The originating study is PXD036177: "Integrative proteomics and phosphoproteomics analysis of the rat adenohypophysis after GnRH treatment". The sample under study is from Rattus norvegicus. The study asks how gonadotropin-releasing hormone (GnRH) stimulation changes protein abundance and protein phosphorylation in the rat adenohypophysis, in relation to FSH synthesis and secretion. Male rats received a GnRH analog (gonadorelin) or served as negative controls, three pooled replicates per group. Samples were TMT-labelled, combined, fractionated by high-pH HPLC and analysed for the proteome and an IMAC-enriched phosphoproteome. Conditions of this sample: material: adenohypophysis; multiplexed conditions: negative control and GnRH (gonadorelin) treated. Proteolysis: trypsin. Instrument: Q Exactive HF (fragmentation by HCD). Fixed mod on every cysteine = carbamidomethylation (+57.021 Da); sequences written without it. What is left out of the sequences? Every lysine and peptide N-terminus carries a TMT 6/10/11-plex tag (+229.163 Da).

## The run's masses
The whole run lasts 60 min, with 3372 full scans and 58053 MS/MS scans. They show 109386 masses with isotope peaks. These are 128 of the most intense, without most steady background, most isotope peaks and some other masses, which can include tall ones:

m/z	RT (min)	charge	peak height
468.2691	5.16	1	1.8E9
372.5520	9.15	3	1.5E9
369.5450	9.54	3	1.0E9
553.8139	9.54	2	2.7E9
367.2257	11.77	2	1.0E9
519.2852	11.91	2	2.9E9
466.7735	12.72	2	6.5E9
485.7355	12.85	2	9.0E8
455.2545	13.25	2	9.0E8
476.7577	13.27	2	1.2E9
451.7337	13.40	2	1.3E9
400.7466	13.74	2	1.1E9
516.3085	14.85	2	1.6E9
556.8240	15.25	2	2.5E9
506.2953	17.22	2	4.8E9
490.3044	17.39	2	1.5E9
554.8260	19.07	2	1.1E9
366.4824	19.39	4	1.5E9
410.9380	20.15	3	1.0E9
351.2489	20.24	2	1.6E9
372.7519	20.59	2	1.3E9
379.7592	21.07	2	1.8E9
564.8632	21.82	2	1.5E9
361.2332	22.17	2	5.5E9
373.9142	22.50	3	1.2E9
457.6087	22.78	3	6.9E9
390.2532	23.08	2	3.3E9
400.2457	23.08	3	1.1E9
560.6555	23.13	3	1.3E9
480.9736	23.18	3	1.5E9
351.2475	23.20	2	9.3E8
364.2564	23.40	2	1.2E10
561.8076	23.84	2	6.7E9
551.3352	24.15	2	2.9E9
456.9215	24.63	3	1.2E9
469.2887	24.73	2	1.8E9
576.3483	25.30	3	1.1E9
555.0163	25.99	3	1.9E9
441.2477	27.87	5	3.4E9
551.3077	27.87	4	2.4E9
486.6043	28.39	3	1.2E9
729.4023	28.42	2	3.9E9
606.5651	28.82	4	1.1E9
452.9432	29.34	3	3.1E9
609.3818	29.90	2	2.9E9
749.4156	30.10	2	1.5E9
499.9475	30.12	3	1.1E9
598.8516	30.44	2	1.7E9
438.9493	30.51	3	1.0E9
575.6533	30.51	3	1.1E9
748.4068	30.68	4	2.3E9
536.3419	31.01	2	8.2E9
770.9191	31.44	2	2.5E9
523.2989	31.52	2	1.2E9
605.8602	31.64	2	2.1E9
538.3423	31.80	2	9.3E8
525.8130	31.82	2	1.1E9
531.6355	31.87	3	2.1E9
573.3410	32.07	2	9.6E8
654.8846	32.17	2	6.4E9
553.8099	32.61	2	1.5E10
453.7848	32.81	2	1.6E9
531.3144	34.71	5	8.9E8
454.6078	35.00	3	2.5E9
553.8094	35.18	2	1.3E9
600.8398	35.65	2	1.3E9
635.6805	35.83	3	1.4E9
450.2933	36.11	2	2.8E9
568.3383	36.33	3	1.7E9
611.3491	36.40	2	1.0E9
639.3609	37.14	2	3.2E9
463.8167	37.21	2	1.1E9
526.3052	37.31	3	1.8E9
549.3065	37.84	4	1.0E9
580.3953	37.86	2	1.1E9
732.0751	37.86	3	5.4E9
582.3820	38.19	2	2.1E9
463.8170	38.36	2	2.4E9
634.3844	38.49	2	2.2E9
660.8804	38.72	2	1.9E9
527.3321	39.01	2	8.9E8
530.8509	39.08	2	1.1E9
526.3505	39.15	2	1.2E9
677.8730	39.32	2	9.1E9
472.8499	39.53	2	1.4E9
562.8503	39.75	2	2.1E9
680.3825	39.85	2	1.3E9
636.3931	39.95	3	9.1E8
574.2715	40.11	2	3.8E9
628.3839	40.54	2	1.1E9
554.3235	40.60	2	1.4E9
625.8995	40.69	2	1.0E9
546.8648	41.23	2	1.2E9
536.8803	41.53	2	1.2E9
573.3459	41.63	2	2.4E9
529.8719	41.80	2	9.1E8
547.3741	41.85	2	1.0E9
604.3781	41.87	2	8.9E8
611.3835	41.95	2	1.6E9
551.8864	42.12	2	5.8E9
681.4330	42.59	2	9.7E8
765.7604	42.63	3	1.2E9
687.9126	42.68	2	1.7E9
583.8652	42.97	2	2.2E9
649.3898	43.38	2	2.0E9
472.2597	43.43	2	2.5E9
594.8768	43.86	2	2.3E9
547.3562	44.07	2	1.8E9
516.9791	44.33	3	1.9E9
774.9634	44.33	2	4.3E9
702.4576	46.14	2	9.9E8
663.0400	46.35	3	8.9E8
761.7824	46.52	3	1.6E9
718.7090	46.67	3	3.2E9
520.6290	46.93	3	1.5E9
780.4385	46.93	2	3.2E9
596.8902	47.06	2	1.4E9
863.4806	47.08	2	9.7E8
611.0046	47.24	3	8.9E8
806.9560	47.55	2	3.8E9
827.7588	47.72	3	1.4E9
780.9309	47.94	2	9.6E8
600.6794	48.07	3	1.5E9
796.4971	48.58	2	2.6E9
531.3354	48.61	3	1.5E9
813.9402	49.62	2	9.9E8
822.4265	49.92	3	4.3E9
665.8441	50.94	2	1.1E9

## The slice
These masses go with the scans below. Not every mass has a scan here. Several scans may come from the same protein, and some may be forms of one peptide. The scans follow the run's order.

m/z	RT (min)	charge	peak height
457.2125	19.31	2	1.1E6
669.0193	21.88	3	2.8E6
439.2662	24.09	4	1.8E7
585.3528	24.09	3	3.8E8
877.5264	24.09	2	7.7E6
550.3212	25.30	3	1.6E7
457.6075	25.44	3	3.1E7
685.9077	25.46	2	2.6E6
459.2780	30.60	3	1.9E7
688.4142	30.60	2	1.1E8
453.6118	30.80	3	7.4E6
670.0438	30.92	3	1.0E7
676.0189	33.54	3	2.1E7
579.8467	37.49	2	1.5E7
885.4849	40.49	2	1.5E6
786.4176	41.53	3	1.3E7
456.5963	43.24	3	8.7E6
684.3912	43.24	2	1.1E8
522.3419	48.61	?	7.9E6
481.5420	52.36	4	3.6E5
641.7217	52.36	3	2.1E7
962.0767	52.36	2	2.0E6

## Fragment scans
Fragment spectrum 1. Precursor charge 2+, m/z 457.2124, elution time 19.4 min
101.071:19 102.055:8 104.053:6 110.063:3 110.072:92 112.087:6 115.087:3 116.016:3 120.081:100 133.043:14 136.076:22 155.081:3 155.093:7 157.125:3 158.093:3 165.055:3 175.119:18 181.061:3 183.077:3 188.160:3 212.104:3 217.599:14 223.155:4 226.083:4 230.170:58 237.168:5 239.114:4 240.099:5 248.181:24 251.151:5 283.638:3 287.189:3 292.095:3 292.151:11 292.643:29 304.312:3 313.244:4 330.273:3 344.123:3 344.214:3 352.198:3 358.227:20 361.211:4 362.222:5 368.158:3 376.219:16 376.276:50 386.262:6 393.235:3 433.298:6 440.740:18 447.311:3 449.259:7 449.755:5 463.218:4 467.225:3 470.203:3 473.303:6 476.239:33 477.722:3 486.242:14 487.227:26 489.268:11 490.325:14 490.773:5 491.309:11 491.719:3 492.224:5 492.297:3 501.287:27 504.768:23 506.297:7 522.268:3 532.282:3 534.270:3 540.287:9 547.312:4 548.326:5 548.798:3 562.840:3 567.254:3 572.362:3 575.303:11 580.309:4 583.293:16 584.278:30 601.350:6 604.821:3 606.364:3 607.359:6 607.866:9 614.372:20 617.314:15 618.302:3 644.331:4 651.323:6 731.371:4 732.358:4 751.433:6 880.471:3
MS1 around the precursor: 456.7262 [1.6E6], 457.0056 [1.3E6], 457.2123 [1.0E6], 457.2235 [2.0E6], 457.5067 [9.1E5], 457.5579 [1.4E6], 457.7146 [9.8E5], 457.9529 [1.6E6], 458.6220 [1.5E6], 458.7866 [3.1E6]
What it could be: unassigned

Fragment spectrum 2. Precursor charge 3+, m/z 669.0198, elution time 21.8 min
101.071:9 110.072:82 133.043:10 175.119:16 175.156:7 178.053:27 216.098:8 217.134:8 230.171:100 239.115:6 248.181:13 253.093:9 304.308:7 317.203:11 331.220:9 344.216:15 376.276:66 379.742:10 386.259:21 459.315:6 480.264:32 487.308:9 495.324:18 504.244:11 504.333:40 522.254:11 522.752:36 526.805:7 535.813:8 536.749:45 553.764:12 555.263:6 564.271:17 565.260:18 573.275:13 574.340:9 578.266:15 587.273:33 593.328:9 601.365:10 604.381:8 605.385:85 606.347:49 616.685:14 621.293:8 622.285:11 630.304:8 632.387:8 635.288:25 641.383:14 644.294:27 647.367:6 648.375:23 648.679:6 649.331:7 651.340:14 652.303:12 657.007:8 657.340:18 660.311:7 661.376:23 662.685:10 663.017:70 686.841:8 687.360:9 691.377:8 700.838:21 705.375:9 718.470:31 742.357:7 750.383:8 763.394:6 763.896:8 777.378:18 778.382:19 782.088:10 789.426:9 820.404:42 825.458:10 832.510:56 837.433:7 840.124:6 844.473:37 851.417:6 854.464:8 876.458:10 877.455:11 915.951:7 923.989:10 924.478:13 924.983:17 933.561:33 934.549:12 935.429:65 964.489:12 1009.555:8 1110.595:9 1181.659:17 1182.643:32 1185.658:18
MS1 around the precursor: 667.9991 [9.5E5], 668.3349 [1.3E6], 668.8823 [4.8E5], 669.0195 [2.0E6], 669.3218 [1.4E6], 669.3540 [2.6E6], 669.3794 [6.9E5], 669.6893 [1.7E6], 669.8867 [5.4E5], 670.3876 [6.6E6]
What it could be:
1. SYPQDDHTNLTQK: 0.99
Peak labels: Imm-Q at 101.071, Imm-H at 110.072, internal-TN at 216.098, whole tag at 230.171, internal-HT at 239.115, internal-DH at 253.093, b1 at 317.203, y1 at 376.276, b2 at 480.264, y2-NH3 at 487.308, y2 at 504.333, y7-H2O^2 at 526.805, y7^2 at 535.813, b7^2 at 536.749, b8-H2O^2 at 578.266, b8^2 at 587.273, y8^2 at 593.328, y3 at 605.385, b9-H2O^2 at 635.288, b9^2 at 644.294, prec-H2O^3 at 663.017, b4-H2O at 687.360, b10^2 at 700.838, b4 at 705.375, y4 at 718.470, b11-H2O^2 at 742.357, y11^2 at 763.394, y11^2 13C at 763.896, b5 at 820.404, y5 at 832.510, y6 at 933.561, b6 at 935.429, y8 at 1185.658

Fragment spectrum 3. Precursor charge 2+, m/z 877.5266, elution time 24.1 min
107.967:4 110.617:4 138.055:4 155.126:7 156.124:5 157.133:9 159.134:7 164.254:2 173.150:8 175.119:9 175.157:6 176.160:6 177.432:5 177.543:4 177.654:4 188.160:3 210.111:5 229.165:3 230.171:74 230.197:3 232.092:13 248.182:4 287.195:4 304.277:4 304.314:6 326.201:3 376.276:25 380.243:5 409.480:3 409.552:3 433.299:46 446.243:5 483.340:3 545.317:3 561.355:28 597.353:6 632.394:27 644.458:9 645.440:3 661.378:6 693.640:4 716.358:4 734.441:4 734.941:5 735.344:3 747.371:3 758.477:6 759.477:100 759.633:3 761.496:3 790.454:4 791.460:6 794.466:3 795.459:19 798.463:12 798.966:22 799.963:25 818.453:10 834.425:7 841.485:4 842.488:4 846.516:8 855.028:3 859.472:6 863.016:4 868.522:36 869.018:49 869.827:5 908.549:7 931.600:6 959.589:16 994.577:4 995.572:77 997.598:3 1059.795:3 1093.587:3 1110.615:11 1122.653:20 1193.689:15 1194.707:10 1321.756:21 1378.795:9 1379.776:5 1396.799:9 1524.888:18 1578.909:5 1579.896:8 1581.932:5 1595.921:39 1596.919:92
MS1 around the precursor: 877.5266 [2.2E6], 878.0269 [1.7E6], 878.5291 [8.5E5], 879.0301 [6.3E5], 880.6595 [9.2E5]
What it could be:
1. GKDSLYAQGK: 0.99
Peak labels: whole tag at 230.171, b1 at 287.195, y1 at 376.276, y2 at 433.299, y3 at 561.355, b7^2 at 597.353, y4 at 632.394, b2 at 644.458, b8^2 at 661.378, y9^2 at 734.441, y9^2 13C at 734.941, b3 at 759.477, y5 at 795.459, b4 at 846.516, prec-H2O^2 at 868.522, prec-NH3^2 at 869.018, y6 at 908.549, a5 at 931.600, b5 at 959.589, y7 at 995.572, y8-NH3 at 1093.587, y8 at 1110.615, b6 at 1122.653, b7 at 1193.689, b8 at 1321.756, b9 at 1378.795

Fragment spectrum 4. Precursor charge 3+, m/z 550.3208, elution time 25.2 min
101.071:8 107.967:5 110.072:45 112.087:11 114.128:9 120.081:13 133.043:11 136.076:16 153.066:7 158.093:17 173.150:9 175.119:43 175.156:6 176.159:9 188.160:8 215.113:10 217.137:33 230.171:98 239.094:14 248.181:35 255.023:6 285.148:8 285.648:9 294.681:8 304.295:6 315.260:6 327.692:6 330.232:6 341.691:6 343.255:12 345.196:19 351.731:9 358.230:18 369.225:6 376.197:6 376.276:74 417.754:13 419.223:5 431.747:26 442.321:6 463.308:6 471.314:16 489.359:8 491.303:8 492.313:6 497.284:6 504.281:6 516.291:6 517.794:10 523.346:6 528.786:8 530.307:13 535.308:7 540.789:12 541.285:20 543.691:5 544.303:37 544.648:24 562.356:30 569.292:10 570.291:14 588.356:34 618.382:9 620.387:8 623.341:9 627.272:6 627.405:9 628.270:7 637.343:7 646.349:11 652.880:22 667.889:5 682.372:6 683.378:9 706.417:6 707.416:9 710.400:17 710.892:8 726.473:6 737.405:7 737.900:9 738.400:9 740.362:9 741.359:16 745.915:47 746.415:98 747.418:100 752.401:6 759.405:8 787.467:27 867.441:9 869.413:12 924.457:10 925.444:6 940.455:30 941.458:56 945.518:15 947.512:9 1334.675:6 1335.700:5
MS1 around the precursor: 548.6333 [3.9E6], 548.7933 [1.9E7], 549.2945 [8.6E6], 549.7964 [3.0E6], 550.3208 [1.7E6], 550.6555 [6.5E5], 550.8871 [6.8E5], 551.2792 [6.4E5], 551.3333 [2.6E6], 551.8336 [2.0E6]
What it could be:
1. DKCPQWK: 0.98
Peak labels: Imm-Q at 101.071, Imm-C(cam) at 133.043, whole tag at 230.171, b1 at 345.196, b2^2 at 351.731, y1 at 376.276, b3^2 at 431.747, b5^2 at 544.303, prec-NH3^3 at 544.648, y2 at 562.356, b6^2 at 637.343, y6^2 at 652.880, y4 at 787.467

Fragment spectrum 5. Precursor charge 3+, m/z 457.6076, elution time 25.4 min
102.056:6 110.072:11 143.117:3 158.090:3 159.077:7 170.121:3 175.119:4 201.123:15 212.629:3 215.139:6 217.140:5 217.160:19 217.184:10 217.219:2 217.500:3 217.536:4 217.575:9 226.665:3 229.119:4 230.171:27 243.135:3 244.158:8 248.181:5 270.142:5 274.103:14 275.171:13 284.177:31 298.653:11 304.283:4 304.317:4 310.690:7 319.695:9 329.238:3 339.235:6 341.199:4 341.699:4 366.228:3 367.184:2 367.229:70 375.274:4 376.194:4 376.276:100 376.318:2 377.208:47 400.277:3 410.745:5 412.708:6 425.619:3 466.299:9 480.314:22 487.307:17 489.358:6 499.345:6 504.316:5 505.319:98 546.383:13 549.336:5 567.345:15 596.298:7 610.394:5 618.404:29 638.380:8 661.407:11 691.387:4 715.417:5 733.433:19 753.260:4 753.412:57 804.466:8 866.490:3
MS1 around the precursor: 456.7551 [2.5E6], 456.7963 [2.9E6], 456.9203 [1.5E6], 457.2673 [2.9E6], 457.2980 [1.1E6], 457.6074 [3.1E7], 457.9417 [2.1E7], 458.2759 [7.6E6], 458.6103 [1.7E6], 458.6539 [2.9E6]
What it could be:
1. HISADLEK: 0.99
Peak labels: Imm-E at 102.056, Imm-H at 110.072, internal-SA at 159.077, internal-IS at 201.123, internal-LE-CO at 215.139, internal-DL at 229.119, whole tag at 230.171, internal-LE at 243.135, y2-H2O^2 at 244.158, internal-SAD at 274.103, b3-H2O^2 at 275.171, b3^2 at 284.177, b4-H2O^2 at 310.690, b4^2 at 319.695, a1 at 339.235, b1 at 367.229, y1 at 376.276, b5^2 at 377.208, b2 at 480.314, y2-H2O at 487.307, y2 at 505.319, b3-H2O at 549.336, b3 at 567.345, y3 at 618.404, b4 at 638.380, y4-H2O at 715.417, y4 at 733.433, b5 at 753.412, y5 at 804.466, b6 at 866.490

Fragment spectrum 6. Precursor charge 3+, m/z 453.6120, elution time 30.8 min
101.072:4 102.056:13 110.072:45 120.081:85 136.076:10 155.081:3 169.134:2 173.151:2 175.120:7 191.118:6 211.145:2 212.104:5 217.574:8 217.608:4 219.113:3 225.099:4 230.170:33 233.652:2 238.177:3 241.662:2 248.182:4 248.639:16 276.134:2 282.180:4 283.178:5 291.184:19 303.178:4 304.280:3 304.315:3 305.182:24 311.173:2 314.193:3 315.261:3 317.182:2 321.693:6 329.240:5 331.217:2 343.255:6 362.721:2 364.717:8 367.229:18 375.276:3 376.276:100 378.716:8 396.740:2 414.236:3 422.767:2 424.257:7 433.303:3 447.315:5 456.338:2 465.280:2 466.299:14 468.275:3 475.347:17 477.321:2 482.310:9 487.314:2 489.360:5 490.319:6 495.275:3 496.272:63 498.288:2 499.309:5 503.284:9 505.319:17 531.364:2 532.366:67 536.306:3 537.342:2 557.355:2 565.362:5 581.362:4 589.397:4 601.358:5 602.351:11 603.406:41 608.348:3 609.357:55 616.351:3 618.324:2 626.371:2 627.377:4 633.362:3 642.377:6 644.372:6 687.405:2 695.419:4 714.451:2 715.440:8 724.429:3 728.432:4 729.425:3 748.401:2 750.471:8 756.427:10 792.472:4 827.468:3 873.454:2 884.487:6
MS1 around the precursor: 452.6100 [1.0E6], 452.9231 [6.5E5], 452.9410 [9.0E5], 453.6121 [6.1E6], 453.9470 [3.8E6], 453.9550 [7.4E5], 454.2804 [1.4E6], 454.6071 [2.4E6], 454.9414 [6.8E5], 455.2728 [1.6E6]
What it could be:
1. HELFAGVK: 0.99
Peak labels: Imm-E at 102.056, Imm-H at 110.072, Imm-F at 120.081, internal-FA-CO at 191.118, internal-FA at 219.113, whole tag at 230.170, y2^2 at 238.177, b2^2 at 248.639, internal-FAG at 276.134, b3^2 at 305.182, b1 at 367.229, y1 at 376.276, b4^2 at 378.716, b5^2 at 414.236, a2 at 468.275, y2 at 475.347, b2 at 496.272, y3 at 532.366, a3 at 581.362, y4 at 603.406, b3 at 609.357, a4 at 728.432, y5 at 750.471, b4 at 756.427, b5 at 827.468, b6 at 884.487

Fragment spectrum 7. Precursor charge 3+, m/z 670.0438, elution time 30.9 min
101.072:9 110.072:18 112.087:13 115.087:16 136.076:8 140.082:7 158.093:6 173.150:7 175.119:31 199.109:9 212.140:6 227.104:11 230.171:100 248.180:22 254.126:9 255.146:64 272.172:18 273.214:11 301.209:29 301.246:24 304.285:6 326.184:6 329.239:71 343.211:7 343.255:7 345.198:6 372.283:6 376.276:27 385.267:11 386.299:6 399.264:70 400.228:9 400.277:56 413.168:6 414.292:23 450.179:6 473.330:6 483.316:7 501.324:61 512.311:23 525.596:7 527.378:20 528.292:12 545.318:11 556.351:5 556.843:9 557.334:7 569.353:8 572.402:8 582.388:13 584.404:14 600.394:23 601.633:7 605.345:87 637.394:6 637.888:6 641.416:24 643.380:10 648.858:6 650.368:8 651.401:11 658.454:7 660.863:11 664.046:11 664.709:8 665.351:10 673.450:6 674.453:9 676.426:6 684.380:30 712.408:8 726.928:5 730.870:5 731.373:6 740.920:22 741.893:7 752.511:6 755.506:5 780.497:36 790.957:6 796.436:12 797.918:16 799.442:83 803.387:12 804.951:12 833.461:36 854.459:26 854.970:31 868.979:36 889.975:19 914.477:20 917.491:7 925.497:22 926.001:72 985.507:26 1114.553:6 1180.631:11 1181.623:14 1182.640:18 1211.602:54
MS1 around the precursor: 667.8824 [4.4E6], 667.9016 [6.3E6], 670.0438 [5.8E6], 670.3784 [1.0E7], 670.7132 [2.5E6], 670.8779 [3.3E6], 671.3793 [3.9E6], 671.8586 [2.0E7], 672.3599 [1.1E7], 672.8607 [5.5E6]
What it could be:
1. ALLGGRPEADSALQGAPR: 0.99
Peak labels: Imm-Q at 101.072, Imm-R-NH3 at 112.087, y1-NH3 at 158.093, y1 at 175.119, internal-PE-CO at 199.109, internal-PE at 227.104, whole tag at 230.171, y2-NH3 at 255.146, y2 at 272.172, a1 at 273.214, b1 at 301.209, y3-NH3 at 326.184, y3 at 343.211, a2 at 386.299, b6^2 at 399.264, y4 at 400.228, internal-PEAD at 413.168, b2 at 414.292, b8^2 at 512.311, b3 at 527.378, y5 at 528.292, b4 at 584.404, b10^2 at 605.345, b5 at 641.416, b11^2 at 648.858, prec-H2O^3 at 664.046, b12^2 at 684.380, y7 at 712.408, b13^2 at 740.920, b6-NH3 at 780.497, b14-NH3^2 at 796.436, y16^2 at 797.918, y8 at 799.442, b14^2 at 804.951, b15^2 at 833.461, y17^2 at 854.459, b16^2 at 868.979, y9 at 914.477, y10 at 985.507, y11 at 1114.553, y12 at 1211.602

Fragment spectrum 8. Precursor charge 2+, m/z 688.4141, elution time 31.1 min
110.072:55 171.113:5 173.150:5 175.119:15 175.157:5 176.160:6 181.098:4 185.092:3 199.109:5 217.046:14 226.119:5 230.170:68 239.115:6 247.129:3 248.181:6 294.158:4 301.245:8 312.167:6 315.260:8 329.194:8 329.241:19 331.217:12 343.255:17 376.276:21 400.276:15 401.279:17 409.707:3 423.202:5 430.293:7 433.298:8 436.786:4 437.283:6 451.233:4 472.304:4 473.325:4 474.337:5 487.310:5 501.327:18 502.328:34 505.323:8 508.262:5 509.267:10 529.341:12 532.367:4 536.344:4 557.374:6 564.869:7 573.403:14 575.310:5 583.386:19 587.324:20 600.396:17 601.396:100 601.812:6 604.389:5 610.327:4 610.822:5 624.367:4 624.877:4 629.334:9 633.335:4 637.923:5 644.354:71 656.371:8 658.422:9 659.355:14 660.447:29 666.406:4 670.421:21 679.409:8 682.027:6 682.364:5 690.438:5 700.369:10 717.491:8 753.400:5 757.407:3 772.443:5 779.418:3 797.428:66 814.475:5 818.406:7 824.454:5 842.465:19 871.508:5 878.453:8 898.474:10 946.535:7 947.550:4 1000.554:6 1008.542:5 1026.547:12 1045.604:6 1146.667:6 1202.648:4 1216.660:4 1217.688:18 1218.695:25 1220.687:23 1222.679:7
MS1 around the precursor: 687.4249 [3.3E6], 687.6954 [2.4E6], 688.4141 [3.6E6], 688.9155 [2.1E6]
What it could be:
1. TVGGDLVEK: 0.90
Peak labels: whole tag at 230.170, b1 at 331.217, y1 at 376.276, b2 at 430.293, b3 at 487.310, y2 at 505.323, y3 at 604.389, b5 at 659.355, prec-H2O^2 at 679.409, b6 at 772.443, y5-H2O at 814.475, b7 at 871.508, y7 at 946.535, b8 at 1000.554, y8 at 1045.604
Apparently also in the isolation window: IWDPTPSHTPAGAATPGR (3+), giving y1 at 175.119, y3 at 329.194, y7 at 629.334, y9 at 797.428, b5 at 842.465, y10 at 898.474, b7 at 1026.547

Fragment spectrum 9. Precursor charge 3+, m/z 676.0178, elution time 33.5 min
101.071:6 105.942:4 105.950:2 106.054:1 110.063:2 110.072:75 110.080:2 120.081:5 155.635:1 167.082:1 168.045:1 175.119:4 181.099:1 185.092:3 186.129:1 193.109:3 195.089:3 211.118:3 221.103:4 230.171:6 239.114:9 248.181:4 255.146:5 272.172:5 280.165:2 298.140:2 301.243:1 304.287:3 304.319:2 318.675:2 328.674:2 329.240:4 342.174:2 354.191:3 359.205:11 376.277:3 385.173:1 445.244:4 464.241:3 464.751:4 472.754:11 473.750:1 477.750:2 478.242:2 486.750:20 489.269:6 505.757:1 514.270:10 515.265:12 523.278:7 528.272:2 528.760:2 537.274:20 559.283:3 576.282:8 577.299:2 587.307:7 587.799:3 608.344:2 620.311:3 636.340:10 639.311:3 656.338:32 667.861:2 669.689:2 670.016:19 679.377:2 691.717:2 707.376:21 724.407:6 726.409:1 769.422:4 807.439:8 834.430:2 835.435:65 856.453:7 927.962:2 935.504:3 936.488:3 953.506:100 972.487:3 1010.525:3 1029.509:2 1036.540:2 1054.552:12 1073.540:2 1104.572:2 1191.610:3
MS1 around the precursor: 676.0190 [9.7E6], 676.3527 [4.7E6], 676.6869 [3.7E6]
What it could be:
1. VCFAQHTPSLPAESPR: 0.99
Peak labels: Imm-Q at 101.071, Imm-H at 110.072, Imm-F at 120.081, internal-PS-H2O at 167.082, y1 at 175.119, internal-PS at 185.092, internal-HT-CO at 211.118, internal-HT-H2O at 221.103, whole tag at 230.171, internal-HT at 239.114, y2-NH3 at 255.146, y2 at 272.172, internal-PAE at 298.140, a1 at 301.243, y6^2 at 328.674, b1 at 329.240, y3-NH3 at 342.174, y3 at 359.205, internal-PAES at 385.173, y13^3 at 464.241, b6-H2O^2 at 477.750, b6-NH3^2 at 478.242, b6^2 at 486.750, b2 at 489.269, b7-H2O^2 at 528.272, b7-NH3^2 at 528.760, b7^2 at 537.274, y5 at 559.283, y11-H2O^2 at 587.307, y11-NH3^2 at 587.799, a3 at 608.344, b9-H2O^2 at 620.311, b3 at 636.340, y6-NH3 at 639.311, y6 at 656.338, prec-H2O^3 at 670.016, a4 at 679.377, b4 at 707.376, y7 at 769.422, a5 at 807.439, b13^2 at 834.430, b5 at 835.435, y8 at 856.453, y9-H2O at 935.504, y9-NH3 at 936.488, y9 at 953.506, b6 at 972.487, y10-H2O at 1036.540, y10 at 1054.552, b7 at 1073.540, y11 at 1191.610

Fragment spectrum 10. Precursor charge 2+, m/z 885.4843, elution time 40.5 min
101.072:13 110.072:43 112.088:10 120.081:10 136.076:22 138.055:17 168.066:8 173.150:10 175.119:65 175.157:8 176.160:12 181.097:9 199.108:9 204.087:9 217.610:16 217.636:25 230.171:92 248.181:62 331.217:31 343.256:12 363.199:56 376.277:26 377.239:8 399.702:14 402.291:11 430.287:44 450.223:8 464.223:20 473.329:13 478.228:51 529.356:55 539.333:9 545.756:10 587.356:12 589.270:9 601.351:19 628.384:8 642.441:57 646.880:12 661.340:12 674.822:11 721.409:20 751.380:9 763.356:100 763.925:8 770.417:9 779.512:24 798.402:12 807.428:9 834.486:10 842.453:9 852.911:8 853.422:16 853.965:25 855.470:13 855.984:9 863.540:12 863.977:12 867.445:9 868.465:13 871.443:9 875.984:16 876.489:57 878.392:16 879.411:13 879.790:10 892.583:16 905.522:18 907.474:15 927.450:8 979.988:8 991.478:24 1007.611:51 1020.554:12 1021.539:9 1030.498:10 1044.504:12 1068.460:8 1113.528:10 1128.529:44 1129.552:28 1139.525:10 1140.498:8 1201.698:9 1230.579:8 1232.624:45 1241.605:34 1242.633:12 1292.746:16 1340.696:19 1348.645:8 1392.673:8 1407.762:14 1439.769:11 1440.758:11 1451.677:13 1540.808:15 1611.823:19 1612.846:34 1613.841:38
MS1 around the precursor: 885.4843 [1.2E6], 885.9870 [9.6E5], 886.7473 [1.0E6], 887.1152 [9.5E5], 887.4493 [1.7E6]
What it could be:
1. TVVLHIDGLDDTSR: 0.99
Peak labels: Imm-H at 110.072, Imm-R-NH3 at 112.088, y1 at 175.119, whole tag at 230.171, b1 at 331.217, y3 at 363.199, a2 at 402.291, b2 at 430.287, y4 at 478.228, b3 at 529.356, b4 at 642.441, b10^2 at 646.880, y7 at 763.356, b5 at 779.512, prec-H2O^2 at 876.489, y8 at 878.392, b6 at 892.583, y9 at 991.478, b7 at 1007.611, y10 at 1128.529, y11 at 1241.605, b10 at 1292.746, y12 at 1340.696, b11 at 1407.762, y13 at 1439.769

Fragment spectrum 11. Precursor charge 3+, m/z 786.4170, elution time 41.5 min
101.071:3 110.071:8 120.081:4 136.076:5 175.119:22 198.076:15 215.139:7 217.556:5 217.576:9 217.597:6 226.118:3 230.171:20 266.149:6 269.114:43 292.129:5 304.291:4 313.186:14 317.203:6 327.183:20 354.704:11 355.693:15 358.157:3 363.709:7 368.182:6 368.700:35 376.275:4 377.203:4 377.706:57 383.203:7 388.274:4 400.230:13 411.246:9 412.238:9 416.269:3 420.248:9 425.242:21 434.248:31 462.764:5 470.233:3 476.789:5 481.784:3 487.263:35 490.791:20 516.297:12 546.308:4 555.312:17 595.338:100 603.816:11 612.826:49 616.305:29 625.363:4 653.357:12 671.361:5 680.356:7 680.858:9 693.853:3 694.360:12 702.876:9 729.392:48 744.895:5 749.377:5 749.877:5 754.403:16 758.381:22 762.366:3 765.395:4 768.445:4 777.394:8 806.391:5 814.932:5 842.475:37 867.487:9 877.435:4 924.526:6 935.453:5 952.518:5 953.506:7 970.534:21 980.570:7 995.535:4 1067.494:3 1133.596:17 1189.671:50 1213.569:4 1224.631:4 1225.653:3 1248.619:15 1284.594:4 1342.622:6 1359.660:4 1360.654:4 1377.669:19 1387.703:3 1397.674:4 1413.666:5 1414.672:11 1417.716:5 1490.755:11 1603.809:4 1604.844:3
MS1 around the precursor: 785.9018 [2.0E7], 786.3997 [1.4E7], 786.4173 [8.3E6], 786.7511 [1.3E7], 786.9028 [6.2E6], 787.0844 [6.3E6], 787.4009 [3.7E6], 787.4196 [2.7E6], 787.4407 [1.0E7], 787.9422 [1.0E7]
What it could be:
1. QTGHTLLEDYQIIESPQR: 0.99
Peak labels: Imm-Q at 101.071, Imm-H at 110.071, Imm-Y at 136.076, y1 at 175.119, internal-TL at 215.139, internal-PQ at 226.118, whole tag at 230.171, internal-YQ at 292.129, b4^2 at 327.183, b5-H2O^2 at 368.700, b5^2 at 377.706, y3-NH3 at 383.203, y3 at 400.230, b6-H2O^2 at 425.242, b6^2 at 434.248, y4-NH3 at 470.233, b7-H2O^2 at 481.784, y4 at 487.263, b7^2 at 490.791, b3 at 516.297, b8-H2O^2 at 546.308, b8^2 at 555.312, b9-H2O^2 at 603.816, b9^2 at 612.826, y5 at 616.305, a4 at 625.363, b4 at 653.357, b10^2 at 694.360, y6 at 729.392, b11-H2O^2 at 749.377, b11-NH3^2 at 749.877, b5 at 754.403, b11^2 at 758.381, b12^2 at 814.932, y7 at 842.475, b6 at 867.487, y8-H2O at 952.518, y8-NH3 at 953.506, y8 at 970.534, b7 at 980.570, y9 at 1133.596, b9 at 1224.631, y10 at 1248.619, y11-H2O at 1359.660, y11-NH3 at 1360.654, y11 at 1377.669, b10 at 1387.703, y12 at 1490.755

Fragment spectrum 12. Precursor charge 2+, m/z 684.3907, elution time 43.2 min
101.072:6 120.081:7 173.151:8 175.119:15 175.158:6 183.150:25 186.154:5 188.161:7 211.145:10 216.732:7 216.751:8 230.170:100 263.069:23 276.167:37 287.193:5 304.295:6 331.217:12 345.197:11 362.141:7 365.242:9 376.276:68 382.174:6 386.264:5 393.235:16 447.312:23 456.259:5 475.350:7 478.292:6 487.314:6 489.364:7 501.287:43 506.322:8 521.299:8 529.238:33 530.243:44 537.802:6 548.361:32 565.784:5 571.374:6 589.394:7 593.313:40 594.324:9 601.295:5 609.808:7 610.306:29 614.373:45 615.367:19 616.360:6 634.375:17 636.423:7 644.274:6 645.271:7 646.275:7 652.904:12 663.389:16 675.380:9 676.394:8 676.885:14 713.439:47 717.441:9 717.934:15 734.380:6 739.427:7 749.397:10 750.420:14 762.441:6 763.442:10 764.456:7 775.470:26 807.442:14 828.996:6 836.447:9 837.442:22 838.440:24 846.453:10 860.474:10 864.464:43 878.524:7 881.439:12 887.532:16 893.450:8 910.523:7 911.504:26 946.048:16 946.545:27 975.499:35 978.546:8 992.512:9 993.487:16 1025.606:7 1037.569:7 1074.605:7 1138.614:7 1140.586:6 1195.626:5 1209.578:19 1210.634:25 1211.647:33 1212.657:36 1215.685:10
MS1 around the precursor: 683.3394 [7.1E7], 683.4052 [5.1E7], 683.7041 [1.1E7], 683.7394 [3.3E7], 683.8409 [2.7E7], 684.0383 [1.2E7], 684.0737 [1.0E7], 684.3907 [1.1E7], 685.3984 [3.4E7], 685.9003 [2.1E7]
What it could be:
1. TFDWNVK: 0.90
Peak labels: Imm-F at 120.081, whole tag at 230.170, b1 at 331.217, y1 at 376.276, y2 at 475.350, b2 at 478.292, y3 at 589.394, b3 at 593.313, prec-H2O^2 at 675.380, y4 at 775.470, b5 at 893.450, b6-NH3 at 975.499, b6 at 992.512, y6 at 1037.569
Apparently also in the isolation window: GVDIVM(+15.99)DPLGGSDTAK (3+), giving b2 at 386.264, y3 at 548.361, b4 at 614.373, y4 at 663.389, y5 at 750.420, y6 at 807.442, y7 at 864.464, y9 at 1074.605

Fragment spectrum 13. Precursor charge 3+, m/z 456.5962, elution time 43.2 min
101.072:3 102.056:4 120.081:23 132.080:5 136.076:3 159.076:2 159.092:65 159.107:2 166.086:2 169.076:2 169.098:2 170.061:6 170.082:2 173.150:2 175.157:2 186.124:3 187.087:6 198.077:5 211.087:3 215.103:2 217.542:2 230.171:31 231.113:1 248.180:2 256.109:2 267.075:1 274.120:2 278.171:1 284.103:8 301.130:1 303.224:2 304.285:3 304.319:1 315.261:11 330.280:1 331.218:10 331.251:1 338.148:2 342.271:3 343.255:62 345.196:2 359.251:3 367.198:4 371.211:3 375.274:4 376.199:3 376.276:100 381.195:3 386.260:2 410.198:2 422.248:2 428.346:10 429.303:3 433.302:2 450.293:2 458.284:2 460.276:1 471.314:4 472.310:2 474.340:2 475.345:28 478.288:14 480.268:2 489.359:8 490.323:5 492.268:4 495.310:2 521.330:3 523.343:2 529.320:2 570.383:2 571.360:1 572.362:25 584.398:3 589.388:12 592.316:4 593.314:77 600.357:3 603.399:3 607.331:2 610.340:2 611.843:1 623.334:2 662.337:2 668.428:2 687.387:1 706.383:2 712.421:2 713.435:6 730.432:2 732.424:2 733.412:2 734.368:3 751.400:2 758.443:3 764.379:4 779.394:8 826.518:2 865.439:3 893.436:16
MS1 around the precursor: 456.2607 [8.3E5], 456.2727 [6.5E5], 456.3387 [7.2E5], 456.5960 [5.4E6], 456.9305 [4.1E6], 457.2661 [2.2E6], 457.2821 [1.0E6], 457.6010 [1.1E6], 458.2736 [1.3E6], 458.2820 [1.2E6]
The same neutral mass as scan 12, in a different charge state and at about the same time. The peaks in common include that scan's b1, b2, b3, b5, y1, y2 and y3.
What it could be:
1. TFDWNVK: 0.99
Peak labels: Imm-F at 120.081, Imm-W at 159.092, whole tag at 230.171, internal-WN at 301.130, a1 at 303.224, b1 at 331.218, y1-NH3 at 359.251, y1 at 376.276, a2 at 450.293, b2-H2O at 460.276, y2 at 475.345, b2 at 478.288, y3-NH3 at 572.362, y3 at 589.388, b3 at 593.314, a4 at 751.400, y4-NH3 at 758.443, b4 at 779.394, a5 at 865.439, b5 at 893.436

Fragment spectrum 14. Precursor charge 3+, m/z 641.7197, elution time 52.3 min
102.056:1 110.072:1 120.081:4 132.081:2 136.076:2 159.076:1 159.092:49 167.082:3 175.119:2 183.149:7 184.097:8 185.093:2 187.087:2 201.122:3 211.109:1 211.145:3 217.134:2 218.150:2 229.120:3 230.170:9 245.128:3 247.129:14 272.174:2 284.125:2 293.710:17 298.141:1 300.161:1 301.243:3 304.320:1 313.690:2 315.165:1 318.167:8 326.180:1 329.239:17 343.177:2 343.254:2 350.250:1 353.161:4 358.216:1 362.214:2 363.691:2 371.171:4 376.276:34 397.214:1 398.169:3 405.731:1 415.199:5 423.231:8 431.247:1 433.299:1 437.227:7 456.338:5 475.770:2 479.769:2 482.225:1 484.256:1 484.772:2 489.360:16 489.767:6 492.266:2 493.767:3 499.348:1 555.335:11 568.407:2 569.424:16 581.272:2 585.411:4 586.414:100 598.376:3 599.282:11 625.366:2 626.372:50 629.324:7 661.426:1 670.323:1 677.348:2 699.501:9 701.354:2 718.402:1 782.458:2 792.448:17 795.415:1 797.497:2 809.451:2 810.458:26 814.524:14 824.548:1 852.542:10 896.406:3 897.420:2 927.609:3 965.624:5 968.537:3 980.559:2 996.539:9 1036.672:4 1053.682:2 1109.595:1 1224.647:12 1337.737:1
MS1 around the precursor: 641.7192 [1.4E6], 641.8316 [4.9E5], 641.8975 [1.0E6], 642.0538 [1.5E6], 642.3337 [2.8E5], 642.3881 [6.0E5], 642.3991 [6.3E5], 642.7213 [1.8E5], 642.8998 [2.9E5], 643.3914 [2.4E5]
What it could be:
1. VPEAPSWLDLPIK: 0.99
Peak labels: Imm-E at 102.056, Imm-W at 159.092, internal-PS-H2O at 167.082, internal-LP-CO at 183.149, internal-PS at 185.093, internal-LD-CO at 201.122, internal-LP at 211.145, internal-LD at 229.120, whole tag at 230.170, y3^2 at 293.710, internal-PEA at 298.141, a1 at 301.243, b1 at 329.239, y4^2 at 350.250, internal-PSW-H2O at 353.161, internal-PSW at 371.171, y1 at 376.276, internal-WLD at 415.199, internal-PEAPS at 482.225, internal-PSWL at 484.256, y2 at 489.360, b3 at 555.335, y3 at 586.414, a4 at 598.376, internal-PSWLD at 599.282, b4 at 626.372, y4 at 699.501, a6 at 782.458, b6-H2O at 792.448, y5-NH3 at 797.497, b6 at 810.458, y5 at 814.524, y6 at 927.609, a7 at 968.537, b7 at 996.539, b9 at 1224.647, b10 at 1337.737

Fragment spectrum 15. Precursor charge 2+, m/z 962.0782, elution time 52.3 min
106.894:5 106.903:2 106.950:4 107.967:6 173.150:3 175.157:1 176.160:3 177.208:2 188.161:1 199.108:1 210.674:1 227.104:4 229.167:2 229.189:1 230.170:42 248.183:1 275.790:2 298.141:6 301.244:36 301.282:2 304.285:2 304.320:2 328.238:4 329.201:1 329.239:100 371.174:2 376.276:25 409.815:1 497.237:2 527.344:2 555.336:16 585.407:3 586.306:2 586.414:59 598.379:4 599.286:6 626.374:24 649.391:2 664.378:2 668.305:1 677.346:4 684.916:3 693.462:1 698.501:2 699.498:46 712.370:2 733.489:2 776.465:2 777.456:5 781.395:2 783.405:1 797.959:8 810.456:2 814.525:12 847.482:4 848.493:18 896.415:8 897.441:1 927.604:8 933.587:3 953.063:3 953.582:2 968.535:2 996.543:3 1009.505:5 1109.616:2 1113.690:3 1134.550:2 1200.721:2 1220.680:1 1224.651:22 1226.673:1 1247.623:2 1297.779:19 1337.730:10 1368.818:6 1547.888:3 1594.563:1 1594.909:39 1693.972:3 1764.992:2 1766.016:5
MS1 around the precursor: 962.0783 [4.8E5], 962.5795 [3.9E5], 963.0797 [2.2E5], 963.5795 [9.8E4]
The same neutral mass as scan 14, in a different charge state and at about the same time. The peaks in common include that scan's b7, b9, b10, y1, y3, y4, y5 and y6.
What it could be:
1. VPEAPSWLDLPIK: 0.99
Peak labels: internal-PE-CO at 199.108, internal-PE at 227.104, whole tag at 230.170, internal-PEA at 298.141, a1 at 301.244, b1 at 329.239, internal-PSW at 371.174, y1 at 376.276, a3 at 527.344, b3 at 555.336, y3 at 586.414, a4 at 598.379, internal-PSWLD at 599.286, b4 at 626.374, y9^2 at 649.391, internal-PEAPSW at 668.305, y10^2 at 684.916, y4 at 699.498, internal-PSWLDL at 712.370, y12^2 at 797.959, b6 at 810.456, y5 at 814.525, y6 at 927.604, prec-H2O^2 at 953.063, b7 at 996.543, b8 at 1109.616, y7 at 1113.690, y8 at 1200.721, b9 at 1224.651, y9 at 1297.779, b10 at 1337.730, y10 at 1368.818, y12 at 1594.909

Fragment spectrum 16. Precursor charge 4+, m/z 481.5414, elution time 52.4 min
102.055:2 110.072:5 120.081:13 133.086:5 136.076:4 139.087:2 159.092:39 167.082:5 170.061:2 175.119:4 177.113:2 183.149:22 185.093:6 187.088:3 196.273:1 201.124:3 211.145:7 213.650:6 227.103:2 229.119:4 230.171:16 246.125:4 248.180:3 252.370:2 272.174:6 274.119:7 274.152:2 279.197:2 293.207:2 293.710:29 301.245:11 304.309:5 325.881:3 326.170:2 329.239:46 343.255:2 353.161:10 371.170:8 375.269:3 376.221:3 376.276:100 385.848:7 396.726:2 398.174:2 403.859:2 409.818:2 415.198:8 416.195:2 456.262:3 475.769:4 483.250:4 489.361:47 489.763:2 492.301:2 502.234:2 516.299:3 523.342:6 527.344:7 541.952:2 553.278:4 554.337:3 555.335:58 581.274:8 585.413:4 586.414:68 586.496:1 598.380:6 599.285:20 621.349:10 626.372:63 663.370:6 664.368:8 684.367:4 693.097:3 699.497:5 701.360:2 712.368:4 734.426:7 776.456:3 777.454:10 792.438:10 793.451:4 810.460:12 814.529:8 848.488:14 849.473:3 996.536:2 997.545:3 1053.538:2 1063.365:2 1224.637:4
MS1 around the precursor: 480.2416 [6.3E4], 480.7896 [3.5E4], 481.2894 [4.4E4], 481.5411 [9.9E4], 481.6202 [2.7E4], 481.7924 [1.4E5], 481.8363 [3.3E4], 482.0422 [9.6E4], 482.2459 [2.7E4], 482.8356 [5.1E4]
The same neutral mass as scan 14, at another charge and at about the same time. Shared peaks include scan 14's b6, b7, y1, y2, y3, y3^2, y4 and y5.
What it could be:
1. VPEAPSWLDLPIK: 0.99
Peak labels: Imm-E at 102.055, Imm-W at 159.092, internal-PS-H2O at 167.082, internal-LP-CO at 183.149, internal-PS at 185.093, internal-LD-CO at 201.124, internal-LP at 211.145, internal-PE at 227.103, internal-LD at 229.119, whole tag at 230.171, internal-SW-CO at 246.125, internal-SW at 274.119, y3^2 at 293.710, a1 at 301.245, internal-DLP at 326.170, b1 at 329.239, internal-PSW-H2O at 353.161, internal-PSW at 371.170, y1 at 376.276, internal-WLD at 415.198, y2 at 489.361, internal-SWLD at 502.234, a3 at 527.344, b3 at 555.335, y3 at 586.414, a4 at 598.380, internal-PSWLD at 599.285, b4 at 626.372, y4 at 699.497, internal-PSWLDL at 712.368, b6 at 810.460, y5 at 814.529, b7 at 996.536, b7 13C at 997.545

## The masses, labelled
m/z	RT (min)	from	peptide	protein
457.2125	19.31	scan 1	not assigned	-
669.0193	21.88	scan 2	SYPQDDHTNLTQK	Fars2
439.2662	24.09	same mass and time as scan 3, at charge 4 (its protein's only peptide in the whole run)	GKDSLYAQGK	Rpl36a (rests on one peptide)
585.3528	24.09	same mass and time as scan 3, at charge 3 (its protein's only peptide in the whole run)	GKDSLYAQGK	Rpl36a (rests on one peptide)
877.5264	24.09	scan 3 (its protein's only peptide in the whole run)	GKDSLYAQGK	Rpl36a (rests on one peptide)
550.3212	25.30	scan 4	DKCPQWK	Clcn3
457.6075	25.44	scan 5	HISADLEK	Spcs3
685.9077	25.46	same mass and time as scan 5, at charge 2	HISADLEK	Spcs3
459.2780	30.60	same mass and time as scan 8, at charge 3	TVGGDLVEK	Fars2
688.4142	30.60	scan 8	TVGGDLVEK	Fars2
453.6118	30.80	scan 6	HELFAGVK	Fars2
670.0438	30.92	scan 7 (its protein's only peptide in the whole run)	ALLGGRPEADSALQGAPR	Mfsd1 (rests on one peptide)
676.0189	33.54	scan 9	VCFAQHTPSLPAESPR	Clcn3
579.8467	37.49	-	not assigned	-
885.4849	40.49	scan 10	TVVLHIDGLDDTSR	Armc1
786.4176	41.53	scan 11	QTGHTLLEDYQIIESPQR	Spart
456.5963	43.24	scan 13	TFDWNVK	Spcs3
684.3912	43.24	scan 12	TFDWNVK	Spcs3
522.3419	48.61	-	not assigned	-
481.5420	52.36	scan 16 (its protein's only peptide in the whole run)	VPEAPSWLDLPIK	Cd1d (rests on one peptide)
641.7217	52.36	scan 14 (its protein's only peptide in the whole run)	VPEAPSWLDLPIK	Cd1d (rests on one peptide)
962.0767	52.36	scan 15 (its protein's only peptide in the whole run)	VPEAPSWLDLPIK	Cd1d (rests on one peptide)

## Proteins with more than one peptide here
- Scans 2, 6 and 8: 3 peptides of Phenylalanine--tRNA ligase, mitochondrial (Fars2, Q6AYQ3). These scans cover residues 57-69, 203-210 and 408-416 of its 472 residues.
- Scans 4 and 9: 2 peptides of H(+)/Cl(-) exchange transporter 3 (Clcn3, P51792). These scans cover residues 185-191 and 732-747 of its 818 residues.
- Scans 5, 12 and 13: 2 peptides of Signal peptidase complex subunit 3 (Spcs3, Q568Z4). These scans cover residues 69-83 of its 180 residues.